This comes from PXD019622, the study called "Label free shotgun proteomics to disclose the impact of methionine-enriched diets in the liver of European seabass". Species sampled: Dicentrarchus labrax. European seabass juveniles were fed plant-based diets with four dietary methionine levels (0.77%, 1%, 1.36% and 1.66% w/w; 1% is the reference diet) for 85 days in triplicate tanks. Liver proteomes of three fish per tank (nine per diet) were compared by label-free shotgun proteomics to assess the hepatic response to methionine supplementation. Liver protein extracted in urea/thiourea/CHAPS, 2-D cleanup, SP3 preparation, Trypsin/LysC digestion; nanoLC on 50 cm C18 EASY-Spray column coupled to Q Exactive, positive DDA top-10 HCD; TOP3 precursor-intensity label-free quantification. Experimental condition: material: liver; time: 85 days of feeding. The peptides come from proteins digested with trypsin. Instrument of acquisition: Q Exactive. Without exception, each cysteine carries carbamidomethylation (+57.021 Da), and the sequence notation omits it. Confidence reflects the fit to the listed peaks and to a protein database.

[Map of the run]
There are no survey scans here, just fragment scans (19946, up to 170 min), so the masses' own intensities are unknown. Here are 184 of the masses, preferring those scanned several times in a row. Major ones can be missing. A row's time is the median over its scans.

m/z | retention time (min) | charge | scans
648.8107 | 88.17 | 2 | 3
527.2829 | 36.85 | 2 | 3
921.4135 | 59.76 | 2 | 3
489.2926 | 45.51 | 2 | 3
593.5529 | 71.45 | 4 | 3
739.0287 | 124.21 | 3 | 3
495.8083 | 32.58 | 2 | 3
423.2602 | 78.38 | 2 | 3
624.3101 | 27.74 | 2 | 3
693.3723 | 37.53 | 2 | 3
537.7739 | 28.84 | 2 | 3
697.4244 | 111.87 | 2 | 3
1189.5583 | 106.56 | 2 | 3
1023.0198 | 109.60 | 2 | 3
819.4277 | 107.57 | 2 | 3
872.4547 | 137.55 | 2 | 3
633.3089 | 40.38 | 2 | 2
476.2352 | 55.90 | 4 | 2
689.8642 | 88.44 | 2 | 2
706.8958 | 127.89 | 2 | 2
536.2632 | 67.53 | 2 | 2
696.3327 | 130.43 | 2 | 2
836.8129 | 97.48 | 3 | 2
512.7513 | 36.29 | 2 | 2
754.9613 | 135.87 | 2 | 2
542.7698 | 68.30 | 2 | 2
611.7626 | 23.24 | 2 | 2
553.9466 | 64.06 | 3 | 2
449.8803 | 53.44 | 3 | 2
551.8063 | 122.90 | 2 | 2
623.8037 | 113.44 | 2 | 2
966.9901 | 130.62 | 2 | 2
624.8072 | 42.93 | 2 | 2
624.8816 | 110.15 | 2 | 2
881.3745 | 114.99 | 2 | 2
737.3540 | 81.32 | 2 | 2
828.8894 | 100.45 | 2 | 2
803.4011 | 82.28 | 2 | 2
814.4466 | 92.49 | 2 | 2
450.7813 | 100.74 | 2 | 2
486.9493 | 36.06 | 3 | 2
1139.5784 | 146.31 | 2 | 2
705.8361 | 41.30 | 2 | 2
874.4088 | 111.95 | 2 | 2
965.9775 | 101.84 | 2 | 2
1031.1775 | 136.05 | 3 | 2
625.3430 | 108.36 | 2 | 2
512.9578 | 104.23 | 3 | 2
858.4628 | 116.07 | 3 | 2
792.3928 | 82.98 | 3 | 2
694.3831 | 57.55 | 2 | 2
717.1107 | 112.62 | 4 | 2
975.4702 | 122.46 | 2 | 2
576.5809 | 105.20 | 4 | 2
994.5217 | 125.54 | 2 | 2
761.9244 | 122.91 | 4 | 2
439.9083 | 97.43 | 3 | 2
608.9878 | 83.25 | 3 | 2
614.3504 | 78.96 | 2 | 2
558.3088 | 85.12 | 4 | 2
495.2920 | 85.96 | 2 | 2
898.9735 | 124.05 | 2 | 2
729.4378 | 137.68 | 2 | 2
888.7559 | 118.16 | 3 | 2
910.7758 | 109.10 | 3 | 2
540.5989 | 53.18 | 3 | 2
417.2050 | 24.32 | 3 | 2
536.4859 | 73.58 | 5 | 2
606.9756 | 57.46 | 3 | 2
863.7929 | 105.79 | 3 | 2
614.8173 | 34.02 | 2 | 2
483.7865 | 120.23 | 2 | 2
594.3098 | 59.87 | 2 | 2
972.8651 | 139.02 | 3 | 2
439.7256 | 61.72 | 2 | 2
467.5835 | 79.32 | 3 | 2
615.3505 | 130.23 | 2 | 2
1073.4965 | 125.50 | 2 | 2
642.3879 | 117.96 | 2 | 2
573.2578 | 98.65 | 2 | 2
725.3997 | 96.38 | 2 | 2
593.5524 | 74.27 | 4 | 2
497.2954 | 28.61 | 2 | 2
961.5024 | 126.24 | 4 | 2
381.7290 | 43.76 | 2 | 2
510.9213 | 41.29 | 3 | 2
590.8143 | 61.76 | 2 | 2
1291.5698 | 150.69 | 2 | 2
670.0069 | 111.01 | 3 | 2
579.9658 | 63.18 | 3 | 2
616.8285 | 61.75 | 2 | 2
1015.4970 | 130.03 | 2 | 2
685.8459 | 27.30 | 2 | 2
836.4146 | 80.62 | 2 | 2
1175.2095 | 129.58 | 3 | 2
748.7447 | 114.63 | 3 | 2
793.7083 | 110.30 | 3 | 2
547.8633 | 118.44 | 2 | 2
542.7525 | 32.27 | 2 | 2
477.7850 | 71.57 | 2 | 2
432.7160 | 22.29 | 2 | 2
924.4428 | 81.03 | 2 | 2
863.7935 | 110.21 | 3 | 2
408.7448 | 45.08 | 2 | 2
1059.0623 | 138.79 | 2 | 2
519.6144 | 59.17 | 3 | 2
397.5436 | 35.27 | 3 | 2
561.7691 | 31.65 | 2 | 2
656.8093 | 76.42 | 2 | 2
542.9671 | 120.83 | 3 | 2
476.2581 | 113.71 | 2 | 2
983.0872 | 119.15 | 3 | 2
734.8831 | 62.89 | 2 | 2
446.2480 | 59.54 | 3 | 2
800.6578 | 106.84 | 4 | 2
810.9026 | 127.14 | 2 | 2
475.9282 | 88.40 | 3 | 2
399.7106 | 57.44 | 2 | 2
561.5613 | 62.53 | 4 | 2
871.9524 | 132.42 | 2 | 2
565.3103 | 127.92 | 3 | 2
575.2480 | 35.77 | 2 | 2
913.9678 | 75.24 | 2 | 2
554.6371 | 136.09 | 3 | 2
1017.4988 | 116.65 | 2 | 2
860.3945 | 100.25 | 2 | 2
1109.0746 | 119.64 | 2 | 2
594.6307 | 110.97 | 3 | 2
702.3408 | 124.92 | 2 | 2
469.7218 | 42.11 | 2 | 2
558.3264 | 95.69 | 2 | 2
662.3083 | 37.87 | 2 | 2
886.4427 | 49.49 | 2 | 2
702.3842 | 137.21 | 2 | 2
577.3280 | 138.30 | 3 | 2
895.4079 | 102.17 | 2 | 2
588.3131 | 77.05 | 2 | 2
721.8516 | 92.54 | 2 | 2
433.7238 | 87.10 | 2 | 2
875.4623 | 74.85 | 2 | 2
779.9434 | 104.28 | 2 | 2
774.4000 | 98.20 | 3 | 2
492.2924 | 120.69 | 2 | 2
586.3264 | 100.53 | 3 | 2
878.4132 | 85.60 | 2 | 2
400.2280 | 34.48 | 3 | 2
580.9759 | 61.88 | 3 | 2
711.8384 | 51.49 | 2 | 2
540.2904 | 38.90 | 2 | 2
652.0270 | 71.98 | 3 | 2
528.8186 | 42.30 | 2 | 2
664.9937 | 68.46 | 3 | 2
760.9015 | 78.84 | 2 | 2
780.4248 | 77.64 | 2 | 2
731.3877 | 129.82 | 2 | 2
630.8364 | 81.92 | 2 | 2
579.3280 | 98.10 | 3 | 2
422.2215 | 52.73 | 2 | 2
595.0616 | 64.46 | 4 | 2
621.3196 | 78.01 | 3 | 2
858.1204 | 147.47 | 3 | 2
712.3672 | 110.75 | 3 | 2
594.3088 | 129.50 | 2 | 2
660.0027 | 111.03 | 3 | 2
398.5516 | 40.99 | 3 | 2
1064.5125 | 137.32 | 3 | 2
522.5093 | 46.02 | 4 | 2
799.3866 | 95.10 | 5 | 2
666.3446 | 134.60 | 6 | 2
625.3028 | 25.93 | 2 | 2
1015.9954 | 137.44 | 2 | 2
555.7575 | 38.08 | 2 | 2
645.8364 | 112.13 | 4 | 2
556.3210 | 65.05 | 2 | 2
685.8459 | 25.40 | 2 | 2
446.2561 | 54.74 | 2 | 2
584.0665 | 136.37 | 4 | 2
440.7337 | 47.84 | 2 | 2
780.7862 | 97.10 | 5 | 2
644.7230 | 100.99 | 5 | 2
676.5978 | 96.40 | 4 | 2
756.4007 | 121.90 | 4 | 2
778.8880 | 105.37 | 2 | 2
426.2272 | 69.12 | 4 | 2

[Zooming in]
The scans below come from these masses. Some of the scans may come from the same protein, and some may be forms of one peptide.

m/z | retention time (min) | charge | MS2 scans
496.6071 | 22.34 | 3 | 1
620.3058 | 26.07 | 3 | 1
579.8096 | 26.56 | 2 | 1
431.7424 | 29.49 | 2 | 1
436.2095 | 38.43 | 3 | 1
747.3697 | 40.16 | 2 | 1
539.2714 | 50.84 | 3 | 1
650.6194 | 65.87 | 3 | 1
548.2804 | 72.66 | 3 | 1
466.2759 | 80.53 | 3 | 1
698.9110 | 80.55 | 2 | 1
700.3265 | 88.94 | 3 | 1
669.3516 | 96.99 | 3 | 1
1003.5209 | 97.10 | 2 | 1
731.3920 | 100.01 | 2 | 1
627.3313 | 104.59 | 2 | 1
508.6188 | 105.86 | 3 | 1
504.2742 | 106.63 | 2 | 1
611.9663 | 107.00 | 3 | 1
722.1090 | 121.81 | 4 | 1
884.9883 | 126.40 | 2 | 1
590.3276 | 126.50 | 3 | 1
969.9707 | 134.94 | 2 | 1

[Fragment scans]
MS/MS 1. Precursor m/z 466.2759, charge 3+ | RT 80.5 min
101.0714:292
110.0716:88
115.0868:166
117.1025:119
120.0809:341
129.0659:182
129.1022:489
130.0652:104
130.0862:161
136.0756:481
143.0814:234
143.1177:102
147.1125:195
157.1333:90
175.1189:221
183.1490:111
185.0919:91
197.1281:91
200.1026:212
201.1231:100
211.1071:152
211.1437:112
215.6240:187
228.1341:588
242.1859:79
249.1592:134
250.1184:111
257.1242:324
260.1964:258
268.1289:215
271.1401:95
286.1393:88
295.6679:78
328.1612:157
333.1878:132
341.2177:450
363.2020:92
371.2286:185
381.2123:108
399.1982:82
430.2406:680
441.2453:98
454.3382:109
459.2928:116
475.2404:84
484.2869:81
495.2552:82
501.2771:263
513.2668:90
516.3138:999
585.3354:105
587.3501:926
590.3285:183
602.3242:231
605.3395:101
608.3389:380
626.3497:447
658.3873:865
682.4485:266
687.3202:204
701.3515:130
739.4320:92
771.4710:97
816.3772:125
Fragment ions: 101.0714 (imm Q), 115.0868 (internal AA-CO), 129.0659 (internal AG), 129.1022 (y1-H2O), 130.0862 (y1-NH3), 143.0814 (internal AA), 147.1125 (y1), 183.1490 (internal LP-CO), 185.0919 (internal PS), 200.1026 (internal AQ), 211.1071 (b2-NH3), 211.1437 (internal LP), 228.1341 (b2), 242.1859 (y2-H2O), 257.1242 (internal GAQ), 260.1964 (y2), 268.1289 (internal PST-H2O), 271.1401 (internal AAGA), 286.1393 (internal PST), 328.1612 (internal AGAQ), 341.2177 (b3), 371.2286 (y3-NH3), 459.2928 (y4), 516.3138 (y5), 587.3501 (y6), 608.3389 (b6-H2O), 626.3497 (b6), 658.3873 (y7), 739.4320 (b7), 771.4710 (y8)
Sequences that fit: {"VQLPSTLAAGAQLK": "99%"}

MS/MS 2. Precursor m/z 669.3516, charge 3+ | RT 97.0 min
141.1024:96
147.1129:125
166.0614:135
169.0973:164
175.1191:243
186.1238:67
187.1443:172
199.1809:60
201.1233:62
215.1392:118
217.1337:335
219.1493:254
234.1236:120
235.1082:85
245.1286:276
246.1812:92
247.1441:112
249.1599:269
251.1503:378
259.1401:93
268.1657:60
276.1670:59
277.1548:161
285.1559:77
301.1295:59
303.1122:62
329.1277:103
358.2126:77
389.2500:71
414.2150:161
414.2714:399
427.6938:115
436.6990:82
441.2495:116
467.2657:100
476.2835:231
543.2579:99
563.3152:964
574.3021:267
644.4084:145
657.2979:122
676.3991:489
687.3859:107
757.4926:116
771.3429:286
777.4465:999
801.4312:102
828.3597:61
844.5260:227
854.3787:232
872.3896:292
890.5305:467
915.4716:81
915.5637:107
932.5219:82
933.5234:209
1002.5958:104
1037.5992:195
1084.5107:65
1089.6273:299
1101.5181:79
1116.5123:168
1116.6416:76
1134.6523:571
Fragment ions: 175.1191 (y1), 186.1238 (y3-H2O++), 187.1443 (internal LT-CO), 201.1233 (internal IS), 215.1392 (internal LT), 217.1337 (internal PF-CO), 245.1286 (internal PF), 251.1503 (b2), 259.1401 (y2-NH3), 276.1670 (y2), 301.1295 (internal HY), 358.2126 (internal PFL), 389.2500 (y3), 414.2150 (b3), 427.6938 (b7-H2O++), 436.6990 (b7++), 476.2835 (y4), 543.2579 (b4), 563.3152 (y5), 657.2979 (b5), 676.3991 (y6), 771.3429 (b6), 777.4465 (y7), 854.3787 (b7-H2O), 872.3896 (b7), 890.5305 (y8), 1037.5992 (y9), 1116.5123 (b9), 1116.6416 (y10-H2O), 1134.6523 (y10)
Sequences that fit: {"IHYENNTPFLTISSITR": "99%"}
Likely co-fragmented peptide: IYMNGINVDANNICPAVK, charge 3, m/z 669.33; its peaks: 147.1129 (y1), 246.1812 (y2), 277.1548 (b2), 414.2714 (y4), 574.3021 (y5), 687.3859 (y6), 801.4312 (y7), 915.4716 (y8)

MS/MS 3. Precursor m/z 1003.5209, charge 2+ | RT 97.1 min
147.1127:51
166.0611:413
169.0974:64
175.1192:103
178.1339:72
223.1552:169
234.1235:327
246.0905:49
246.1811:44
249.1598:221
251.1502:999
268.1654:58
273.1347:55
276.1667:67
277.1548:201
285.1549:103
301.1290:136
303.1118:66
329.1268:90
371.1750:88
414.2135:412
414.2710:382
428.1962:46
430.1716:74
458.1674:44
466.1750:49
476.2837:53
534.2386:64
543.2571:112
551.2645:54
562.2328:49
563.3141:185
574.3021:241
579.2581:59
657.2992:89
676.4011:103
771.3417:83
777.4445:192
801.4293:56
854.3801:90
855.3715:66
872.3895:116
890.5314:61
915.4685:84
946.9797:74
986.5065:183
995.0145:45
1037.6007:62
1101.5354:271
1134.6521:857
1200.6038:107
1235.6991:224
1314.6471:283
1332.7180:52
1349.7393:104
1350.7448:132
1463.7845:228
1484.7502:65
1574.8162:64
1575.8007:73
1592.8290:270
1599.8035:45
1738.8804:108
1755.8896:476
The same neutral mass as scan 2, in a different charge state and at about the same time. Recurring here: that scan's y2, y4, y5, y6, y7, y8, y9 and y10.
Fragment ions: 175.1192 (y1), 223.1552 (a2), 251.1502 (b2), 273.1347 (internal HY-CO), 276.1667 (y2), 301.1290 (internal HY), 414.2135 (b3), 430.1716 (internal HYE), 476.2837 (y4), 543.2571 (b4), 563.3141 (y5), 657.2992 (b5), 676.4011 (y6), 771.3417 (b6), 777.4445 (y7), 854.3801 (b7-H2O), 855.3715 (b7-NH3), 872.3895 (b7), 890.5314 (y8), 946.9797 (y16++), 995.0145 (precursor-NH3++), 1037.6007 (y9), 1134.6521 (y10), 1235.6991 (y11), 1332.7180 (y12-NH3), 1349.7393 (y12), 1350.7448 (y12 isotope), 1463.7845 (y13), 1574.8162 (y14-H2O), 1575.8007 (y14-NH3), 1592.8290 (y14), 1755.8896 (y15)
Sequences that fit: {"IHYENNTPFLTISSITR": "99%"}
Likely co-fragmented peptide: IYMNGINVDANNICPAVK, charge 2, m/z 1003.49; its peaks: 147.1127 (y1), 246.1811 (y2), 277.1548 (b2), 414.2710 (y4), 574.3021 (y5), 579.2581 (b5), 801.4293 (y7), 915.4685 (y8), 986.5065 (y9), 1101.5354 (y10), 1200.6038 (y11), 1314.6471 (y12), 1484.7502 (y14)

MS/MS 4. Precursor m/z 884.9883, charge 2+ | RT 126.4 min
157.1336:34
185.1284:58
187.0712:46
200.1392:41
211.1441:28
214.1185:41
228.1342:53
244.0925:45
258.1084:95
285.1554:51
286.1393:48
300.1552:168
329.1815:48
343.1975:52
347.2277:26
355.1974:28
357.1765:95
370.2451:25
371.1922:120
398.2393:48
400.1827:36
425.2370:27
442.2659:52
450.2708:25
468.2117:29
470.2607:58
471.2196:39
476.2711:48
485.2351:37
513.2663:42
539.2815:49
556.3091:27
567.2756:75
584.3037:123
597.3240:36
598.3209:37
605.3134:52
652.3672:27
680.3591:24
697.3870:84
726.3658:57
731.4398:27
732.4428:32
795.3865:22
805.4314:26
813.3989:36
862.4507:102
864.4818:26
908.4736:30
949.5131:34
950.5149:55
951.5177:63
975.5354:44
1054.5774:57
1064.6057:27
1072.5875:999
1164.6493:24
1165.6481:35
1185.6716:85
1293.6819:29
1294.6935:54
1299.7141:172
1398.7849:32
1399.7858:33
Fragment ions: 157.1336 (a2), 185.1284 (b2), 187.0712 (internal AD), 200.1392 (internal NI-CO), 211.1441 (internal IP), 214.1185 (internal VN), 228.1342 (internal NI), 258.1084 (internal ADA), 285.1554 (internal AVN), 286.1393 (internal DAV), 300.1552 (b3), 343.1975 (a4), 347.2277 (y3), 355.1974 (internal PLGS), 357.1765 (internal ADAV), 371.1922 (b4), 398.2393 (internal AVNI), 400.1827 (internal DAVN), 442.2659 (a5), 470.2607 (b5), 476.2711 (y4), 556.3091 (a6), 567.2756 (b6-NH3), 584.3037 (b6), 597.3240 (internal PLGSLE), 605.3134 (y5), 680.3591 (b7-NH3), 697.3870 (b7), 805.4314 (y7), 862.4507 (y8), 975.5354 (y9), 1054.5774 (y10-H2O), 1072.5875 (y10), 1185.6716 (y11), 1299.7141 (y12), 1398.7849 (y13), 1399.7858 (y13 isotope)
Sequences that fit: {"IADAVNIPLGSLEESLK": "99%"}

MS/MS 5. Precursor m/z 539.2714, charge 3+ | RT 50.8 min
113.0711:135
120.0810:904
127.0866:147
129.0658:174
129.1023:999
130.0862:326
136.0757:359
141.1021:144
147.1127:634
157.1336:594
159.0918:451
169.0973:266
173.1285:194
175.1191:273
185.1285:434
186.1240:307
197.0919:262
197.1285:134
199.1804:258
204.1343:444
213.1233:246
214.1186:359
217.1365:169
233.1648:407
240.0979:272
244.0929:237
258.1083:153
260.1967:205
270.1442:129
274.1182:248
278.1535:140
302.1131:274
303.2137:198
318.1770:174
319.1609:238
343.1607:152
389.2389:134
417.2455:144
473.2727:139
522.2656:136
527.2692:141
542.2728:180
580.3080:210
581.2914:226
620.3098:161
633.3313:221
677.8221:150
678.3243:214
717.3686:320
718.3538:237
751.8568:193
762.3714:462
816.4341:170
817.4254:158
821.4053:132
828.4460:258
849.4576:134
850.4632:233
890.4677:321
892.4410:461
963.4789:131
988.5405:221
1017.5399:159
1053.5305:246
Fragment ions: 129.1023 (y1-H2O), 130.0862 (y1-NH3), 136.0757 (imm Y), 147.1127 (y1), 186.1240 (a2), 197.0919 (b2-NH3), 204.1343 (y2), 214.1186 (b2), 318.1770 (y3), 343.1607 (b3), 417.2455 (y4), 580.3080 (y5), 717.3686 (y6), 816.4341 (y7)
Sequences that fit: {"VNEQESLVHYVNGK": "90%"}

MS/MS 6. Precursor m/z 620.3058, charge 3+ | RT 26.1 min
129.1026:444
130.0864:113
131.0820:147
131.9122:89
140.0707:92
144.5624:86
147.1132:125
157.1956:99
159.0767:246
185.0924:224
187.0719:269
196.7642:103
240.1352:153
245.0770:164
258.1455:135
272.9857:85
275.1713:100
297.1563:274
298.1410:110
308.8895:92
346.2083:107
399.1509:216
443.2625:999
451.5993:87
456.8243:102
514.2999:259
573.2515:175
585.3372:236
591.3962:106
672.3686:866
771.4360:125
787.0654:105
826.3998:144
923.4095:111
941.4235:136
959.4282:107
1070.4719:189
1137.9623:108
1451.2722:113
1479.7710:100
Fragment ions: 129.1026 (y1-H2O), 130.0864 (y1-NH3), 131.0820 (internal TG-CO), 147.1132 (y1), 159.0767 (internal TG), 187.0719 (internal GE), 240.1352 (internal AAP), 245.0770 (internal ED), 258.1455 (y2-NH3), 275.1713 (y2), 297.1563 (internal PAQ), 346.2083 (y3), 399.1509 (b4-H2O), 443.2625 (y4), 514.2999 (y5), 585.3372 (y6), 672.3686 (y7), 771.4360 (y8), 826.3998 (b8-H2O), 941.4235 (b9-H2O), 959.4282 (b9), 1070.4719 (b10-H2O)
Sequences that fit: {"ETGEVKAEDEVSAAPAQK": "99%"}

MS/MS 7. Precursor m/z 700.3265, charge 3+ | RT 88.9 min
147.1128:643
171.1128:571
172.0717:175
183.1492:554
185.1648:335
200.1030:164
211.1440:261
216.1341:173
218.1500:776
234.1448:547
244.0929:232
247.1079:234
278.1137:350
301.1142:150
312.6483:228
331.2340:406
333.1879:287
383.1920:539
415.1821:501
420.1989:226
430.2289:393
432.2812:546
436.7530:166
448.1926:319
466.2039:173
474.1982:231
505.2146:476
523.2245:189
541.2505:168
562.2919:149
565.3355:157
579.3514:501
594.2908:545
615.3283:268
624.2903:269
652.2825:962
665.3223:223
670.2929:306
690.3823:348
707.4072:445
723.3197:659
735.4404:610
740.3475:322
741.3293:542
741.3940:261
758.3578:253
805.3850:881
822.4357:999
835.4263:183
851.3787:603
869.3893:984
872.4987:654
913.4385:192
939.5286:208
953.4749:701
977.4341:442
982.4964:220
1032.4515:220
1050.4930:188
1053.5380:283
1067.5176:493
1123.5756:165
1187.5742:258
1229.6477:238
Fragment ions: 147.1128 (y1), 200.1030 (internal AQ), 218.1500 (y2), 244.0929 (internal DQ), 278.1137 (internal YN), 331.2340 (y3), 432.2812 (y4), 448.1926 (b5-H2O), 466.2039 (b5), 505.2146 (b6-H2O), 523.2245 (b6), 579.3514 (y5), 652.2825 (b7-H2O), 670.2929 (b7), 690.3823 (y6-NH3), 707.4072 (y6), 723.3197 (b8-H2O), 741.3293 (b8), 822.4357 (y7), 851.3787 (b9-H2O), 869.3893 (b9), 953.4749 (y8), 1032.4515 (b10), 1050.4930 (y9-NH3), 1067.5176 (y9)
Sequences that fit: {"EGAAHGFAQYNMDQFTLAK": "99%"}

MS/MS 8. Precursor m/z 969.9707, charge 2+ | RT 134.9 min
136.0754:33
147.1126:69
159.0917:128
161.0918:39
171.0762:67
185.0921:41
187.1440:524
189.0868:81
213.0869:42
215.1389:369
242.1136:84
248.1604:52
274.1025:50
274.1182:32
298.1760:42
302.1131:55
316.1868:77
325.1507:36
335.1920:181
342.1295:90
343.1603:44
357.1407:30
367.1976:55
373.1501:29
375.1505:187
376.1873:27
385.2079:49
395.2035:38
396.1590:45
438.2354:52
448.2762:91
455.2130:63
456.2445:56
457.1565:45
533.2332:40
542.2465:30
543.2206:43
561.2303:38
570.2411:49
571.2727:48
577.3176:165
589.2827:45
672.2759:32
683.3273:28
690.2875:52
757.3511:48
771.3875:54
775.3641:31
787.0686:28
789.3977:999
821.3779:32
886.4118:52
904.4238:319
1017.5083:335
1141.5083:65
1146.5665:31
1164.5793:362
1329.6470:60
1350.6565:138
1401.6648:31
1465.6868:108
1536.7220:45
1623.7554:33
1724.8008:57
Fragment ions: 147.1126 (y1), 159.0917 (imm W), 161.0918 (internal TS-CO), 171.0762 (internal TS-H2O), 185.0921 (internal DP-CO), 187.1440 (a2), 189.0868 (internal TS), 213.0869 (internal DP), 215.1389 (b2), 248.1604 (y2), 274.1025 (internal SAD), 274.1182 (internal DW-CO), 298.1760 (b3-H2O), 302.1131 (internal DW), 316.1868 (b3), 335.1920 (y3), 342.1295 (internal PDE), 373.1501 (internal ADW), 375.1505 (internal TSAD), 376.1873 (internal FLD), 385.2079 (b4-H2O), 448.2762 (y4), 455.2130 (internal PDEL), 456.2445 (b5-H2O), 457.1565 (internal DPDE), 542.2465 (internal PDELS), 571.2727 (b6-H2O), 577.3176 (y5), 589.2827 (b6), 757.3511 (b7-H2O), 771.3875 (y7-H2O), 775.3641 (b7), 789.3977 (y7), 886.4118 (y8-H2O), 904.4238 (y8), 1017.5083 (y9), 1146.5665 (y10-H2O), 1164.5793 (y10), 1350.6565 (y11), 1465.6868 (y12), 1536.7220 (y13), 1623.7554 (y14), 1724.8008 (y15)
Sequences that fit: {"TITSADWFLDPDELSTK": "99%"}

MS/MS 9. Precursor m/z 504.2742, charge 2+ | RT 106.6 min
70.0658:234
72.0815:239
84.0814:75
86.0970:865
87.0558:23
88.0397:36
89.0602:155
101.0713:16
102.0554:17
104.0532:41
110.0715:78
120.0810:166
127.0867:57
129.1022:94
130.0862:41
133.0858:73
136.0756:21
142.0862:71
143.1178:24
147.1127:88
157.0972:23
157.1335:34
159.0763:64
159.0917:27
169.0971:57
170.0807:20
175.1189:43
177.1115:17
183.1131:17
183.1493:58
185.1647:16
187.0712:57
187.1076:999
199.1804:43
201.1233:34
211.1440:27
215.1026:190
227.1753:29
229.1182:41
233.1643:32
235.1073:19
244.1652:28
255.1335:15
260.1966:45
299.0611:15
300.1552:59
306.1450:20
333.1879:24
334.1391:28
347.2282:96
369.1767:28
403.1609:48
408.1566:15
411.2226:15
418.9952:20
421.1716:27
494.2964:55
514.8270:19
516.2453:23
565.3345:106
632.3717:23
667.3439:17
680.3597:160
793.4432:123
Fragment ions: 72.0815 (imm V), 84.0814 (imm K-NH3), 86.0970 (imm L/I), 88.0397 (a1), 120.0810 (imm F), 129.1022 (y1-H2O), 130.0862 (y1-NH3), 147.1127 (y1), 159.0763 (internal DA-CO), 183.1131 (internal SL-H2O), 187.0712 (internal DA), 187.1076 (a2), 201.1233 (internal SL), 215.1026 (b2), 229.1182 (internal ID), 235.1073 (internal FS), 260.1966 (y2), 300.1552 (internal IDA), 306.1450 (internal AFS), 334.1391 (internal DAF), 347.2282 (y3), 421.1716 (internal DAFS), 494.2964 (y4), 565.3345 (y5), 680.3597 (y6), 793.4432 (y7)
Sequences that fit: {"DVIDAFSLK": "99%"}

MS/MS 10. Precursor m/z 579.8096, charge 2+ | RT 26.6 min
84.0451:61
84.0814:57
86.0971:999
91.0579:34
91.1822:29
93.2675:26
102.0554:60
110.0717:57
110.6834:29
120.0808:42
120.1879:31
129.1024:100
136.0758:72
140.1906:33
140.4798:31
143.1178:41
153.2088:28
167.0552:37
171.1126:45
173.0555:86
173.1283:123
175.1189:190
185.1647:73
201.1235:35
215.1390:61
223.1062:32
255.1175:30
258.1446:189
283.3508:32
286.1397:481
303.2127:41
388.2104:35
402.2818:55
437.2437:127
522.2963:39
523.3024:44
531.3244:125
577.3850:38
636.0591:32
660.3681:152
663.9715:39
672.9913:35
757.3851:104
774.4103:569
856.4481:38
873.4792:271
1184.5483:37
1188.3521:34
Fragment ions: 84.0451 (imm E-H2O), 84.0814 (imm K-NH3), 86.0971 (imm L/I), 102.0554 (imm E), 143.1178 (internal GL-CO), 171.1126 (internal GL), 173.0555 (b2), 175.1189 (y1), 258.1446 (a3), 286.1397 (b3), 303.2127 (y2), 402.2818 (y3), 437.2437 (y7++), 522.2963 (y9++), 531.3244 (y4), 660.3681 (y5), 757.3851 (y6-NH3), 774.4103 (y6), 856.4481 (y7-NH3), 873.4792 (y7)
Sequences that fit: {"DGLVNEEVKR": "99%"}

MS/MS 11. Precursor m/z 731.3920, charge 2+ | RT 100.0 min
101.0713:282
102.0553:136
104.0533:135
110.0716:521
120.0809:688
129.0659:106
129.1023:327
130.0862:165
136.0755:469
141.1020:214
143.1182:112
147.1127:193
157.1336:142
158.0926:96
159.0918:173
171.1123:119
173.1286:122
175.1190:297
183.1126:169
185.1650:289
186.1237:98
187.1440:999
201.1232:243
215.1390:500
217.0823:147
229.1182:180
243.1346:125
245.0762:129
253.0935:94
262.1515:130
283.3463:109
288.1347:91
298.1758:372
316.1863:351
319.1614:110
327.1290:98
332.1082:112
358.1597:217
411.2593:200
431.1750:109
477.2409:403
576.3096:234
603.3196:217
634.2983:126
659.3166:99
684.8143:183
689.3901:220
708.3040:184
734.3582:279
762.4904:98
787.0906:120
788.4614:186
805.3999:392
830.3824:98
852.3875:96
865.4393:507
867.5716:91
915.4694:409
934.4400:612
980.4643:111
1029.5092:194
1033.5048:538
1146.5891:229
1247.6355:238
Fragment ions: 101.0713 (imm Q), 102.0553 (imm E), 104.0533 (imm M), 158.0926 (y1-NH3), 175.1190 (y1), 187.1440 (a2), 215.1390 (b2), 262.1515 (y2), 298.1758 (b3-H2O), 316.1863 (b3), 411.2593 (b4-H2O), 603.3196 (y5), 734.3582 (y6), 805.3999 (y7), 934.4400 (y8), 1033.5048 (y9), 1146.5891 (y10), 1247.6355 (y11)
Sequences that fit: {"TITLVEAMNQVSR": "99%"}

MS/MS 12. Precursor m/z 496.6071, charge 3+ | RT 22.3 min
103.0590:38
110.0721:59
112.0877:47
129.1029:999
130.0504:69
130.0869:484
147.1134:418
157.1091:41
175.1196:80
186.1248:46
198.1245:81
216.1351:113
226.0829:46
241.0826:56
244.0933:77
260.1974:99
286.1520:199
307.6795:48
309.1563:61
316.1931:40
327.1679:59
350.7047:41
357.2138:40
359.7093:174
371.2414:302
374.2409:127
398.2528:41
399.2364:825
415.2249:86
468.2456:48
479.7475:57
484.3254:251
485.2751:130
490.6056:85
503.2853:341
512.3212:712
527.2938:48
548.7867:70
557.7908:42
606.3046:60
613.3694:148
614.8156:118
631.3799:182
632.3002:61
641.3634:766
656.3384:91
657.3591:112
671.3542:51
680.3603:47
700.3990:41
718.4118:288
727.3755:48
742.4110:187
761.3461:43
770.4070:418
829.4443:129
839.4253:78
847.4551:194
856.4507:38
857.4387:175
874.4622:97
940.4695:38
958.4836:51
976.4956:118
Fragment ions: 112.0877 (imm R-NH3), 129.1029 (y1-H2O), 130.0869 (y1-NH3), 147.1134 (y1), 198.1245 (internal SK-H2O), 216.1351 (internal SK), 226.0829 (internal EN-H2O), 244.0933 (internal EN), 260.1974 (y2), 286.1520 (b2), 307.6795 (y5-NH3++), 316.1931 (y5++), 350.7047 (y6-H2O++), 357.2138 (y3-NH3), 359.7093 (y6++), 371.2414 (a3), 374.2409 (y3), 399.2364 (b3), 415.2249 (y7-H2O++), 479.7475 (y8-H2O++), 484.3254 (a4), 485.2751 (y4-H2O), 490.6056 (precursor-H2O+++), 503.2853 (y4), 512.3212 (b4), 548.7867 (b9-H2O++), 557.7908 (b9++), 606.3046 (b10-NH3++), 613.3694 (y5-H2O), 614.8156 (b10++), 631.3799 (y5), 641.3634 (b5), 657.3591 (y11-H2O++), 671.3542 (b11++), 700.3990 (y6-H2O), 718.4118 (y6), 742.4110 (a6), 770.4070 (b6), 829.4443 (y7-H2O), 839.4253 (b7-H2O), 847.4551 (y7), 857.4387 (b7), 958.4836 (y8-H2O), 976.4956 (y8)
Sequences that fit: {"REIIEESKENLK": "99%"}
Likely co-fragmented peptide: RQLEEAEEEAQR, charge 3, m/z 496.57; its peaks: 175.1196 (y1), 398.2528 (b3), 527.2938 (b4), 632.3002 (y5), 656.3384 (b5), 727.3755 (b6), 761.3461 (y6)

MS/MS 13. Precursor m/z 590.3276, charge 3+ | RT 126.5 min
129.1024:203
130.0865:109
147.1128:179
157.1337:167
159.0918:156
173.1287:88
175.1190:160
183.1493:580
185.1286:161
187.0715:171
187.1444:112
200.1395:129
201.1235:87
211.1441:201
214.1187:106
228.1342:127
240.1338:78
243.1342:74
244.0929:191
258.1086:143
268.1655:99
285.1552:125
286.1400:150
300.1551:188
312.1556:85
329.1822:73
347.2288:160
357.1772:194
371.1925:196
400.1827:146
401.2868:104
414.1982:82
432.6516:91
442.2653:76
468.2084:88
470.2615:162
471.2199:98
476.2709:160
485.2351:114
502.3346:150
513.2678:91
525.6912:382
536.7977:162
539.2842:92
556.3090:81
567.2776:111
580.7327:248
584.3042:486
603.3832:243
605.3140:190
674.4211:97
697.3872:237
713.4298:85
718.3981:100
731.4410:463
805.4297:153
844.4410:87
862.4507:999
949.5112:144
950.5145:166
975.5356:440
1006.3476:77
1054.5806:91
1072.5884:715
The same neutral mass as scan 4, at another charge and at about the same time. Recurring here: scan 4's b7, y3, y4, y5, y7, y8, y9 and y10.
Fragment ions: 129.1024 (y1-H2O), 130.0865 (y1-NH3), 147.1128 (y1), 157.1337 (a2), 173.1287 (internal SL-CO), 183.1493 (internal IP-CO), 185.1286 (b2), 187.0715 (internal AD), 200.1395 (internal NI-CO), 201.1235 (internal SL), 211.1441 (internal IP), 214.1187 (internal VN), 228.1342 (internal NI), 243.1342 (internal LE), 258.1086 (internal ADA), 268.1655 (internal PLG), 285.1552 (internal AVN), 286.1400 (internal DAV), 300.1551 (b3), 347.2288 (y3), 357.1772 (internal ADAV), 371.1925 (b4), 400.1827 (internal DAVN), 442.2653 (a5), 470.2615 (b5), 476.2709 (y4), 536.7977 (y10++), 556.3090 (a6), 567.2776 (b6-NH3), 584.3042 (b6), 605.3140 (y5), 697.3872 (b7), 718.3981 (y6), 805.4297 (y7), 844.4410 (y8-H2O), 862.4507 (y8), 975.5356 (y9), 1054.5806 (y10-H2O), 1072.5884 (y10)
Sequences that fit: {"IADAVNIPLGSLEESLK": "99%"}

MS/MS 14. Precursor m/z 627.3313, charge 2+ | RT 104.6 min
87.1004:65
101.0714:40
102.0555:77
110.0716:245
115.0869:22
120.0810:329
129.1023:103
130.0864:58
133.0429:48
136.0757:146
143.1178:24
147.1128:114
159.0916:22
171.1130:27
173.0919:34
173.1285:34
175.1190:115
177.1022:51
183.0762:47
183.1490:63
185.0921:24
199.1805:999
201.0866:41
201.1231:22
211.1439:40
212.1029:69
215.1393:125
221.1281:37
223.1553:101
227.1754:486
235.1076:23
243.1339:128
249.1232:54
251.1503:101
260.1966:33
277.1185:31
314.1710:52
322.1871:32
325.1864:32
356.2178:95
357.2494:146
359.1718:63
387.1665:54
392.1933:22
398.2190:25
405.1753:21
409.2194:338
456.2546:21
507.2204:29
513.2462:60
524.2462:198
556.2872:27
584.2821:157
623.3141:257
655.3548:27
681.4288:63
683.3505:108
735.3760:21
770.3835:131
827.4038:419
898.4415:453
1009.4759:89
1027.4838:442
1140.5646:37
Fragment ions: 102.0555 (imm E), 120.0810 (imm F), 173.0919 (internal EA-CO), 175.1190 (y1), 183.0762 (internal EA-H2O), 199.1805 (a2), 201.0866 (internal EA), 215.1393 (internal LE-CO), 227.1754 (b2), 235.1076 (internal SF), 243.1339 (internal LE), 314.1710 (internal LEA), 322.1871 (y2), 356.2178 (b3), 392.1933 (y3-NH3), 405.1753 (internal EAGF), 409.2194 (y3), 507.2204 (y4-NH3), 524.2462 (y4), 623.3141 (y5), 770.3835 (y6), 827.4038 (y7), 898.4415 (y8), 1009.4759 (y9-H2O), 1027.4838 (y9), 1140.5646 (y10)
Sequences that fit: {"LLEAGFVDSFR": "99%"}

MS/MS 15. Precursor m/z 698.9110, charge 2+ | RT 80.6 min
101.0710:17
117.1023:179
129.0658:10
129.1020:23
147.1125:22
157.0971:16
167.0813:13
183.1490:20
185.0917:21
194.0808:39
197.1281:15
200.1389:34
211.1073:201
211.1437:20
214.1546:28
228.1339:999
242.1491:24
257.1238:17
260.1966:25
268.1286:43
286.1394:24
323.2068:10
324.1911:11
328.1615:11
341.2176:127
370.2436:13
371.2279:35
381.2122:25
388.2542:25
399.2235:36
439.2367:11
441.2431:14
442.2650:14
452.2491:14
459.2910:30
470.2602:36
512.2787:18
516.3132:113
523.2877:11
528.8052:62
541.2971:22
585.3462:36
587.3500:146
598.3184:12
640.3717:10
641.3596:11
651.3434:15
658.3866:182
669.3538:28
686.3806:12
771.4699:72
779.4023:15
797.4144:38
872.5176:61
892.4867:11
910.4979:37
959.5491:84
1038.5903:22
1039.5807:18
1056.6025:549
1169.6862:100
The same neutral mass as scan 1, in a different charge state and at about the same time. Shared peaks include that scan's b3, y1, y2, y4, y5, y6, y7 and y8.
Fragment ions: 101.0710 (imm Q), 129.0658 (internal AG), 129.1020 (y1-H2O), 147.1125 (y1), 157.0971 (internal PS-CO), 167.0813 (internal PS-H2O), 183.1490 (internal LP-CO), 185.0917 (internal PS), 200.1389 (a2), 211.1073 (b2-NH3), 211.1437 (internal LP), 214.1546 (internal QL-CO), 228.1339 (b2), 242.1491 (internal QL), 257.1238 (internal GAQ), 260.1966 (y2), 268.1286 (internal PST-H2O), 286.1394 (internal PST), 323.2068 (b3-H2O), 324.1911 (b3-NH3), 328.1615 (internal AGAQ), 341.2176 (b3), 370.2436 (y3-H2O), 371.2279 (y3-NH3), 388.2542 (y3), 399.2235 (internal LPST), 442.2650 (y4-NH3), 459.2910 (y4), 470.2602 (internal PSTLA), 516.3132 (y5), 528.8052 (y11++), 541.2971 (internal PSTLAA), 585.3462 (y12++), 587.3500 (y6), 640.3717 (y13-H2O++), 641.3596 (y7-NH3), 658.3866 (y7), 771.4699 (y8), 872.5176 (y9), 959.5491 (y10), 1038.5903 (y11-H2O), 1039.5807 (y11-NH3), 1056.6025 (y11), 1169.6862 (y12)
Sequences that fit: {"VQLPSTLAAGAQLK": "99%"}

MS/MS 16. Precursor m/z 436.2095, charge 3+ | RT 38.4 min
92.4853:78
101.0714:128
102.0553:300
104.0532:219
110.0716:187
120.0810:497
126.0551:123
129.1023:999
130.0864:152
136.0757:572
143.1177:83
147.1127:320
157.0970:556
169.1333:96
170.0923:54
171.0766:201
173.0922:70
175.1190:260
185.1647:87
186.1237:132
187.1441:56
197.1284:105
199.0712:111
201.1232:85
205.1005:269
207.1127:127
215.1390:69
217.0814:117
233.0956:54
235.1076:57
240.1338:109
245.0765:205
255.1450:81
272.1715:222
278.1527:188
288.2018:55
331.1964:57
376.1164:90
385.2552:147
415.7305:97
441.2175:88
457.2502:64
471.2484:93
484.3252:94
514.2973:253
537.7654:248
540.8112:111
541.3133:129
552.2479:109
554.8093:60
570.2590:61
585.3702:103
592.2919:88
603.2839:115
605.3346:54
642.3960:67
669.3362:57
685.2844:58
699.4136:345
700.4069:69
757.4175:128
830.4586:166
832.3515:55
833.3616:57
Fragment ions: 102.0553 (imm E), 104.0532 (imm M), 175.1190 (y1), 205.1005 (a2), 233.0956 (b2), 255.1450 (y2-NH3), 272.1715 (y2), 376.1164 (internal MDE), 385.2552 (y3), 415.7305 (y7++), 471.2484 (y8-H2O++), 514.2973 (y4), 537.7654 (y9++), 603.2839 (y10++), 642.3960 (y5), 699.4136 (y6), 830.4586 (y7)
Sequences that fit: {"TMDEMGKEIPR": "99%"}

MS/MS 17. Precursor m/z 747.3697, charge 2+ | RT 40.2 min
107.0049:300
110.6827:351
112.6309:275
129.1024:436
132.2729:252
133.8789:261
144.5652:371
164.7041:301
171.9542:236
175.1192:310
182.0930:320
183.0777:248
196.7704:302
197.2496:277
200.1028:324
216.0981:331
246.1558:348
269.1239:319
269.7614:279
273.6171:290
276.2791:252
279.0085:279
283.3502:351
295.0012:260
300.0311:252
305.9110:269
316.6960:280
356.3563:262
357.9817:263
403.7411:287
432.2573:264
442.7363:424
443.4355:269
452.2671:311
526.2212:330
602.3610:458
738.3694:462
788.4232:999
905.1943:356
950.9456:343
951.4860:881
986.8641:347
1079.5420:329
Fragment ions: 175.1192 (y1), 182.0930 (b2-H2O), 183.0777 (b2-NH3), 200.1028 (b2), 246.1558 (y2), 269.1239 (b3-H2O), 432.2573 (y4), 526.2212 (b5-NH3), 602.3610 (y6), 738.3694 (precursor-H2O++), 788.4232 (y8), 951.4860 (y9), 1079.5420 (y10)
Sequences that fit: {"QASQQYGEGISVAR": "99%"}

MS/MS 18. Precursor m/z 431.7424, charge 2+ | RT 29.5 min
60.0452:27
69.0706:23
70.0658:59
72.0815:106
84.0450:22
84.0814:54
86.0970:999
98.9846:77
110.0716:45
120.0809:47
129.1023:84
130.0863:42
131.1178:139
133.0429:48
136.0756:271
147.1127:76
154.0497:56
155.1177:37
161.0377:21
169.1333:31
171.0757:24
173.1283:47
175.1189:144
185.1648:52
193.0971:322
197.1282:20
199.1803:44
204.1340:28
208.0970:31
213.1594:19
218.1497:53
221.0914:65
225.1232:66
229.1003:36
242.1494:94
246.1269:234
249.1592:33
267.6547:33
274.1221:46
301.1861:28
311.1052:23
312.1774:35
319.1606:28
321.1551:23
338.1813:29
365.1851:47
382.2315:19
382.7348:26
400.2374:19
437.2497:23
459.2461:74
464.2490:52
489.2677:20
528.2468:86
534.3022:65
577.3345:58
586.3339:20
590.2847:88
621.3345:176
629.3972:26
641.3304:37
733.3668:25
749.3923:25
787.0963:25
Fragment ions: 60.0452 (imm S), 70.0658 (imm P), 72.0815 (imm V), 84.0450 (imm Q-NH3), 86.0970 (imm L/I), 136.0756 (imm Y), 169.1333 (internal PV-CO), 175.1189 (y1), 197.1282 (internal PV), 225.1232 (b2-NH3), 242.1494 (b2), 267.6547 (y4++), 301.1861 (a3), 321.1551 (y2-NH3), 338.1813 (y2), 437.2497 (y3), 534.3022 (y4), 621.3345 (y5), 749.3923 (y6)
Sequences that fit: {"LQSPVYR": "99%"}

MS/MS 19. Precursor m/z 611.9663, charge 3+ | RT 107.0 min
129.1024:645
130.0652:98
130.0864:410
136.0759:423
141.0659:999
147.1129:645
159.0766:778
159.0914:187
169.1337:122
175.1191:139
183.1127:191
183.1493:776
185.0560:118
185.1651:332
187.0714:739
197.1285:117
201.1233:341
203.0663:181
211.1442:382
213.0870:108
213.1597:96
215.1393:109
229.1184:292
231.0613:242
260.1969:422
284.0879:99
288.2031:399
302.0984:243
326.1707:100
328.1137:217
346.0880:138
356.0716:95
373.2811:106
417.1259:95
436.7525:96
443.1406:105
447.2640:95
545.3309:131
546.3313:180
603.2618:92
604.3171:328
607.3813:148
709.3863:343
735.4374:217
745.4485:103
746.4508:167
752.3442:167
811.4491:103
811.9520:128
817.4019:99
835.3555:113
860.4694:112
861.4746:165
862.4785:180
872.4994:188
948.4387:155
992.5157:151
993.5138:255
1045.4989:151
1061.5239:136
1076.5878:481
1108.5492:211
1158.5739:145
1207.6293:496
Fragment ions: 129.1024 (y1-H2O), 130.0864 (y1-NH3), 147.1129 (y1), 159.0766 (a2), 187.0714 (b2), 260.1969 (y2), 284.0879 (b3-H2O), 302.0984 (b3), 326.1707 (internal DPI), 328.1137 (internal DDP), 346.0880 (internal DDD), 373.2811 (y3), 417.1259 (b4), 436.7525 (y7++), 443.1406 (internal DDDP), 604.3171 (y10++), 607.3813 (y5), 709.3863 (y12++), 735.4374 (y6), 872.4994 (y7), 1076.5878 (y9), 1207.6293 (y10)
Sequences that fit: {"ADDDPIMGFHQSFILK": "99%"}

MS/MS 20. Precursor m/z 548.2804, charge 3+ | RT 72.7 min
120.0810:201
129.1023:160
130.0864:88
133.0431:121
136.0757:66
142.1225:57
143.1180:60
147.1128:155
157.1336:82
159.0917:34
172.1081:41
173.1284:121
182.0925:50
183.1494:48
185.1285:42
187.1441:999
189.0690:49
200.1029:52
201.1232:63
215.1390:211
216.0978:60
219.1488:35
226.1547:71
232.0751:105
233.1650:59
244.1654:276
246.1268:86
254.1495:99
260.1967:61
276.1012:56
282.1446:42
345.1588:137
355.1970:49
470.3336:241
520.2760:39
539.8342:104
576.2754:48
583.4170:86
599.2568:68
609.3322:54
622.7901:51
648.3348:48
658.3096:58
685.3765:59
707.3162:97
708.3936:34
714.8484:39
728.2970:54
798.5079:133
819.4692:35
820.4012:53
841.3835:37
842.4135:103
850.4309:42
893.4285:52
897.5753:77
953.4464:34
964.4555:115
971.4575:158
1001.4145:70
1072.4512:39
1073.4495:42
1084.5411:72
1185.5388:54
Fragment ions: 120.0810 (imm F), 129.1023 (y1-H2O), 130.0864 (y1-NH3), 133.0431 (imm C(cam)), 147.1128 (y1), 157.1336 (internal IA-CO), 185.1285 (internal IA), 187.1441 (a2), 215.1390 (b2), 226.1547 (y2-H2O), 232.0751 (internal AC), 244.1654 (y2), 345.1588 (internal IAC), 355.1970 (y3-H2O), 520.2760 (y4), 622.7901 (y10++), 648.3348 (y5), 658.3096 (y11++), 714.8484 (y12++), 842.4135 (y7), 953.4464 (y8-H2O), 971.4575 (y8), 1084.5411 (y9)
Sequences that fit: {"TIIACIEGHQFEPK": "99%"}

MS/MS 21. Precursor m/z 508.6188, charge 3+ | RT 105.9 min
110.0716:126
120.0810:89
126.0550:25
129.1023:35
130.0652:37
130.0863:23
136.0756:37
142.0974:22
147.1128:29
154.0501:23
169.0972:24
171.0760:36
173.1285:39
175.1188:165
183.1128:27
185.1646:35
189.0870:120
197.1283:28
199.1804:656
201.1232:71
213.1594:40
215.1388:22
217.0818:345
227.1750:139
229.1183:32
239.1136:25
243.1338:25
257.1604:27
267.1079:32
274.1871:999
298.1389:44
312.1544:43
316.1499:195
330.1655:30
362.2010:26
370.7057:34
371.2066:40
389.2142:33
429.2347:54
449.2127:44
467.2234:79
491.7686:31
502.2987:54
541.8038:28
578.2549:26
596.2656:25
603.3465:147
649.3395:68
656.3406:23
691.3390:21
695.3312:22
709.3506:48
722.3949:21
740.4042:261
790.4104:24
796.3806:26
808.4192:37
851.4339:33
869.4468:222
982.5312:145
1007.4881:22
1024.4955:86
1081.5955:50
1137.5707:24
Fragment ions: 110.0716 (imm H), 173.1285 (internal LS-CO), 175.1188 (y1), 183.1128 (internal LS-H2O), 185.1646 (internal VL-CO), 189.0870 (internal SE-CO), 197.1283 (internal TL-H2O), 199.1804 (a2), 201.1232 (internal LS), 213.1594 (internal VL), 215.1388 (internal TL), 217.0818 (internal SE), 227.1750 (b2), 229.1183 (internal EV), 239.1136 (internal HT), 243.1338 (internal LE), 257.1604 (y2-NH3), 267.1079 (internal EH), 274.1871 (y2), 298.1389 (internal SEV-H2O), 312.1544 (internal LSE-H2O), 316.1499 (internal SEV), 330.1655 (internal LSE), 370.7057 (y6++), 371.2066 (y3-H2O), 389.2142 (y3), 429.2347 (internal LSEV), 467.2234 (internal HTLD), 491.7686 (y8++), 502.2987 (y4), 603.3465 (y5), 649.3395 (y11++), 722.3949 (y6-H2O), 740.4042 (y6), 851.4339 (y7-H2O), 869.4468 (y7), 982.5312 (y8), 1081.5955 (y9)
Sequences that fit: {"LLSEVLEHTLDVR": "99%"}

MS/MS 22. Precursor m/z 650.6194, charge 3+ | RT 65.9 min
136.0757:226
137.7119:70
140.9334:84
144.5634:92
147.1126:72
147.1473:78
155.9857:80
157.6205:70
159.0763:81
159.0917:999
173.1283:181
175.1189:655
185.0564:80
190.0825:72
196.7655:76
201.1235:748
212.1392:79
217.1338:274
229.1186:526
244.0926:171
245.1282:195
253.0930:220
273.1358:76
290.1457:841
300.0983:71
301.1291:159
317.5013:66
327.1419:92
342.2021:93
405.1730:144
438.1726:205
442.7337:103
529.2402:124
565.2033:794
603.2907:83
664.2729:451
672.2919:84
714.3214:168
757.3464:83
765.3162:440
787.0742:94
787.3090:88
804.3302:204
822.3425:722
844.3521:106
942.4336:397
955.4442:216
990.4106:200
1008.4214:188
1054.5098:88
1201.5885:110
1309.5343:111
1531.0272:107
Fragment ions: none
Sequences that fit: no peptide assigned

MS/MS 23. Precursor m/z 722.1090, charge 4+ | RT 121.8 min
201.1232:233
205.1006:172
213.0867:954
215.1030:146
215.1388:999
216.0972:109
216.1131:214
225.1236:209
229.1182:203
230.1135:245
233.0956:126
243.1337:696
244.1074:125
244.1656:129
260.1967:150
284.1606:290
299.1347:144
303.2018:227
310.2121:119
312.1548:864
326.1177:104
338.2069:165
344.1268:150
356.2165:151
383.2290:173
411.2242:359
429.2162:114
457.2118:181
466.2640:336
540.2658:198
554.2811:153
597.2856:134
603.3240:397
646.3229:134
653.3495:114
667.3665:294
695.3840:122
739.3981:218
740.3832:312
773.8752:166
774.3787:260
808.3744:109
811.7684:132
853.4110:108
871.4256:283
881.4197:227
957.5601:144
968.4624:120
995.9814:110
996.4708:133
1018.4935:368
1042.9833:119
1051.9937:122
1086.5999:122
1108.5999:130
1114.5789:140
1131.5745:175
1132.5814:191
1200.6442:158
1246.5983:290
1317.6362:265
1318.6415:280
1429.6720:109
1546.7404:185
Fragment ions: 201.1232 (internal VE-CO), 213.0867 (internal PD), 215.1030 (internal DV), 215.1388 (a2), 216.0972 (internal GSA), 225.1236 (b2-H2O), 229.1182 (internal VE), 230.1135 (internal TQ), 243.1337 (b2), 303.2018 (y3), 312.1548 (internal PDV), 338.2069 (b3-H2O), 356.2165 (b3), 411.2242 (internal PDVV), 466.2640 (y4), 540.2658 (internal PDVVE), 597.2856 (internal PDVVEG), 603.3240 (y5), 667.3665 (b6), 740.3832 (y6), 773.8752 (y13++), 774.3787 (y13++ isotope), 871.4256 (y7), 881.4197 (y16++), 995.9814 (y19++), 1018.4935 (y8), 1051.9937 (y20-NH3++), 1131.5745 (y9), 1132.5814 (y9 isotope), 1246.5983 (y10), 1317.6362 (y11), 1318.6415 (y11 isotope), 1546.7404 (y13)
Sequences that fit: {"ELLPDVVEGATGSATQADIFMHHYGVK": "99%"}

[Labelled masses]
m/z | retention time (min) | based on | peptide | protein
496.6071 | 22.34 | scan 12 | REIIEESKENLK | larp1
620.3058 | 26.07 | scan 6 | ETGEVKAEDEVSAAPAQK | copb1
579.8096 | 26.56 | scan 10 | DGLVNEEVKR | rpn1
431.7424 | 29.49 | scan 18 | LQSPVYR | mao
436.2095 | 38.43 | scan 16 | TMDEMGKEIPR | mao
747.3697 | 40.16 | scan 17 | QASQQYGEGISVAR | zc3h7bb
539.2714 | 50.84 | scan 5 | VNEQESLVHYVNGK | mao
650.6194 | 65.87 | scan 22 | no label | -
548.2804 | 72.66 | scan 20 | TIIACIEGHQFEPK | F-actin-capping protein subunit alpha (A0A8P4KRJ9)
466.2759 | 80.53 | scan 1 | VQLPSTLAAGAQLK | rpn1
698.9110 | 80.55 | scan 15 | VQLPSTLAAGAQLK | rpn1
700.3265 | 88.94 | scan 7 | EGAAHGFAQYNMDQFTLAK | F-actin-capping protein subunit alpha (A0A8P4KRJ9)
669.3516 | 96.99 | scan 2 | IHYENNTPFLTISSITR | rpn1
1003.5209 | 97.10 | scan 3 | IHYENNTPFLTISSITR | rpn1
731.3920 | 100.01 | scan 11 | TITLVEAMNQVSR | mov10a
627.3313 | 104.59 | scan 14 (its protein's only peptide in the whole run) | LLEAGFVDSFR | apex1 (rests on one peptide)
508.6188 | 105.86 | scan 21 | LLSEVLEHTLDVR | Synembryn (A0A8C4IFH0)
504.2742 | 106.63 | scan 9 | DVIDAFSLK | si:ch211-198a12.6
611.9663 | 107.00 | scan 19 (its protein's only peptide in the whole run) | ADDDPIMGFHQSFILK | nutf2 (rests on one peptide)
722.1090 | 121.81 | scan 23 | ELLPDVVEGATGSATQADIFMHHYGVK | spata20
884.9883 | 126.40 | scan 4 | IADAVNIPLGSLEESLK | KAT
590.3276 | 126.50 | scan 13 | IADAVNIPLGSLEESLK | KAT
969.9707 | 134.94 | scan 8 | TITSADWFLDPDELSTK | Kynurenine--oxoglutarate transaminase 3 (A0A8C4DEV6)

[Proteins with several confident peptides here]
- Scans 1, 2, 3, 10 and 15: 3 peptides of Dolichyl-diphosphooligosaccharide--protein glycosyltransferase subunit 1 (rpn1, A0A8C4HS16). These scans cover residues 29-38, 112-125 and 213-229 of its 604 residues.
- Scans 5, 16 and 18: 3 peptides of Amine oxidase (mao, A0A8P4KMH3). These scans cover residues 85-98, 124-134 and 234-240 of its 524 residues.
- Scans 7 and 20: 2 peptides of F-actin-capping protein subunit alpha (A0A8P4KRJ9). These scans cover residues 54-72 and 159-172 of its 292 residues.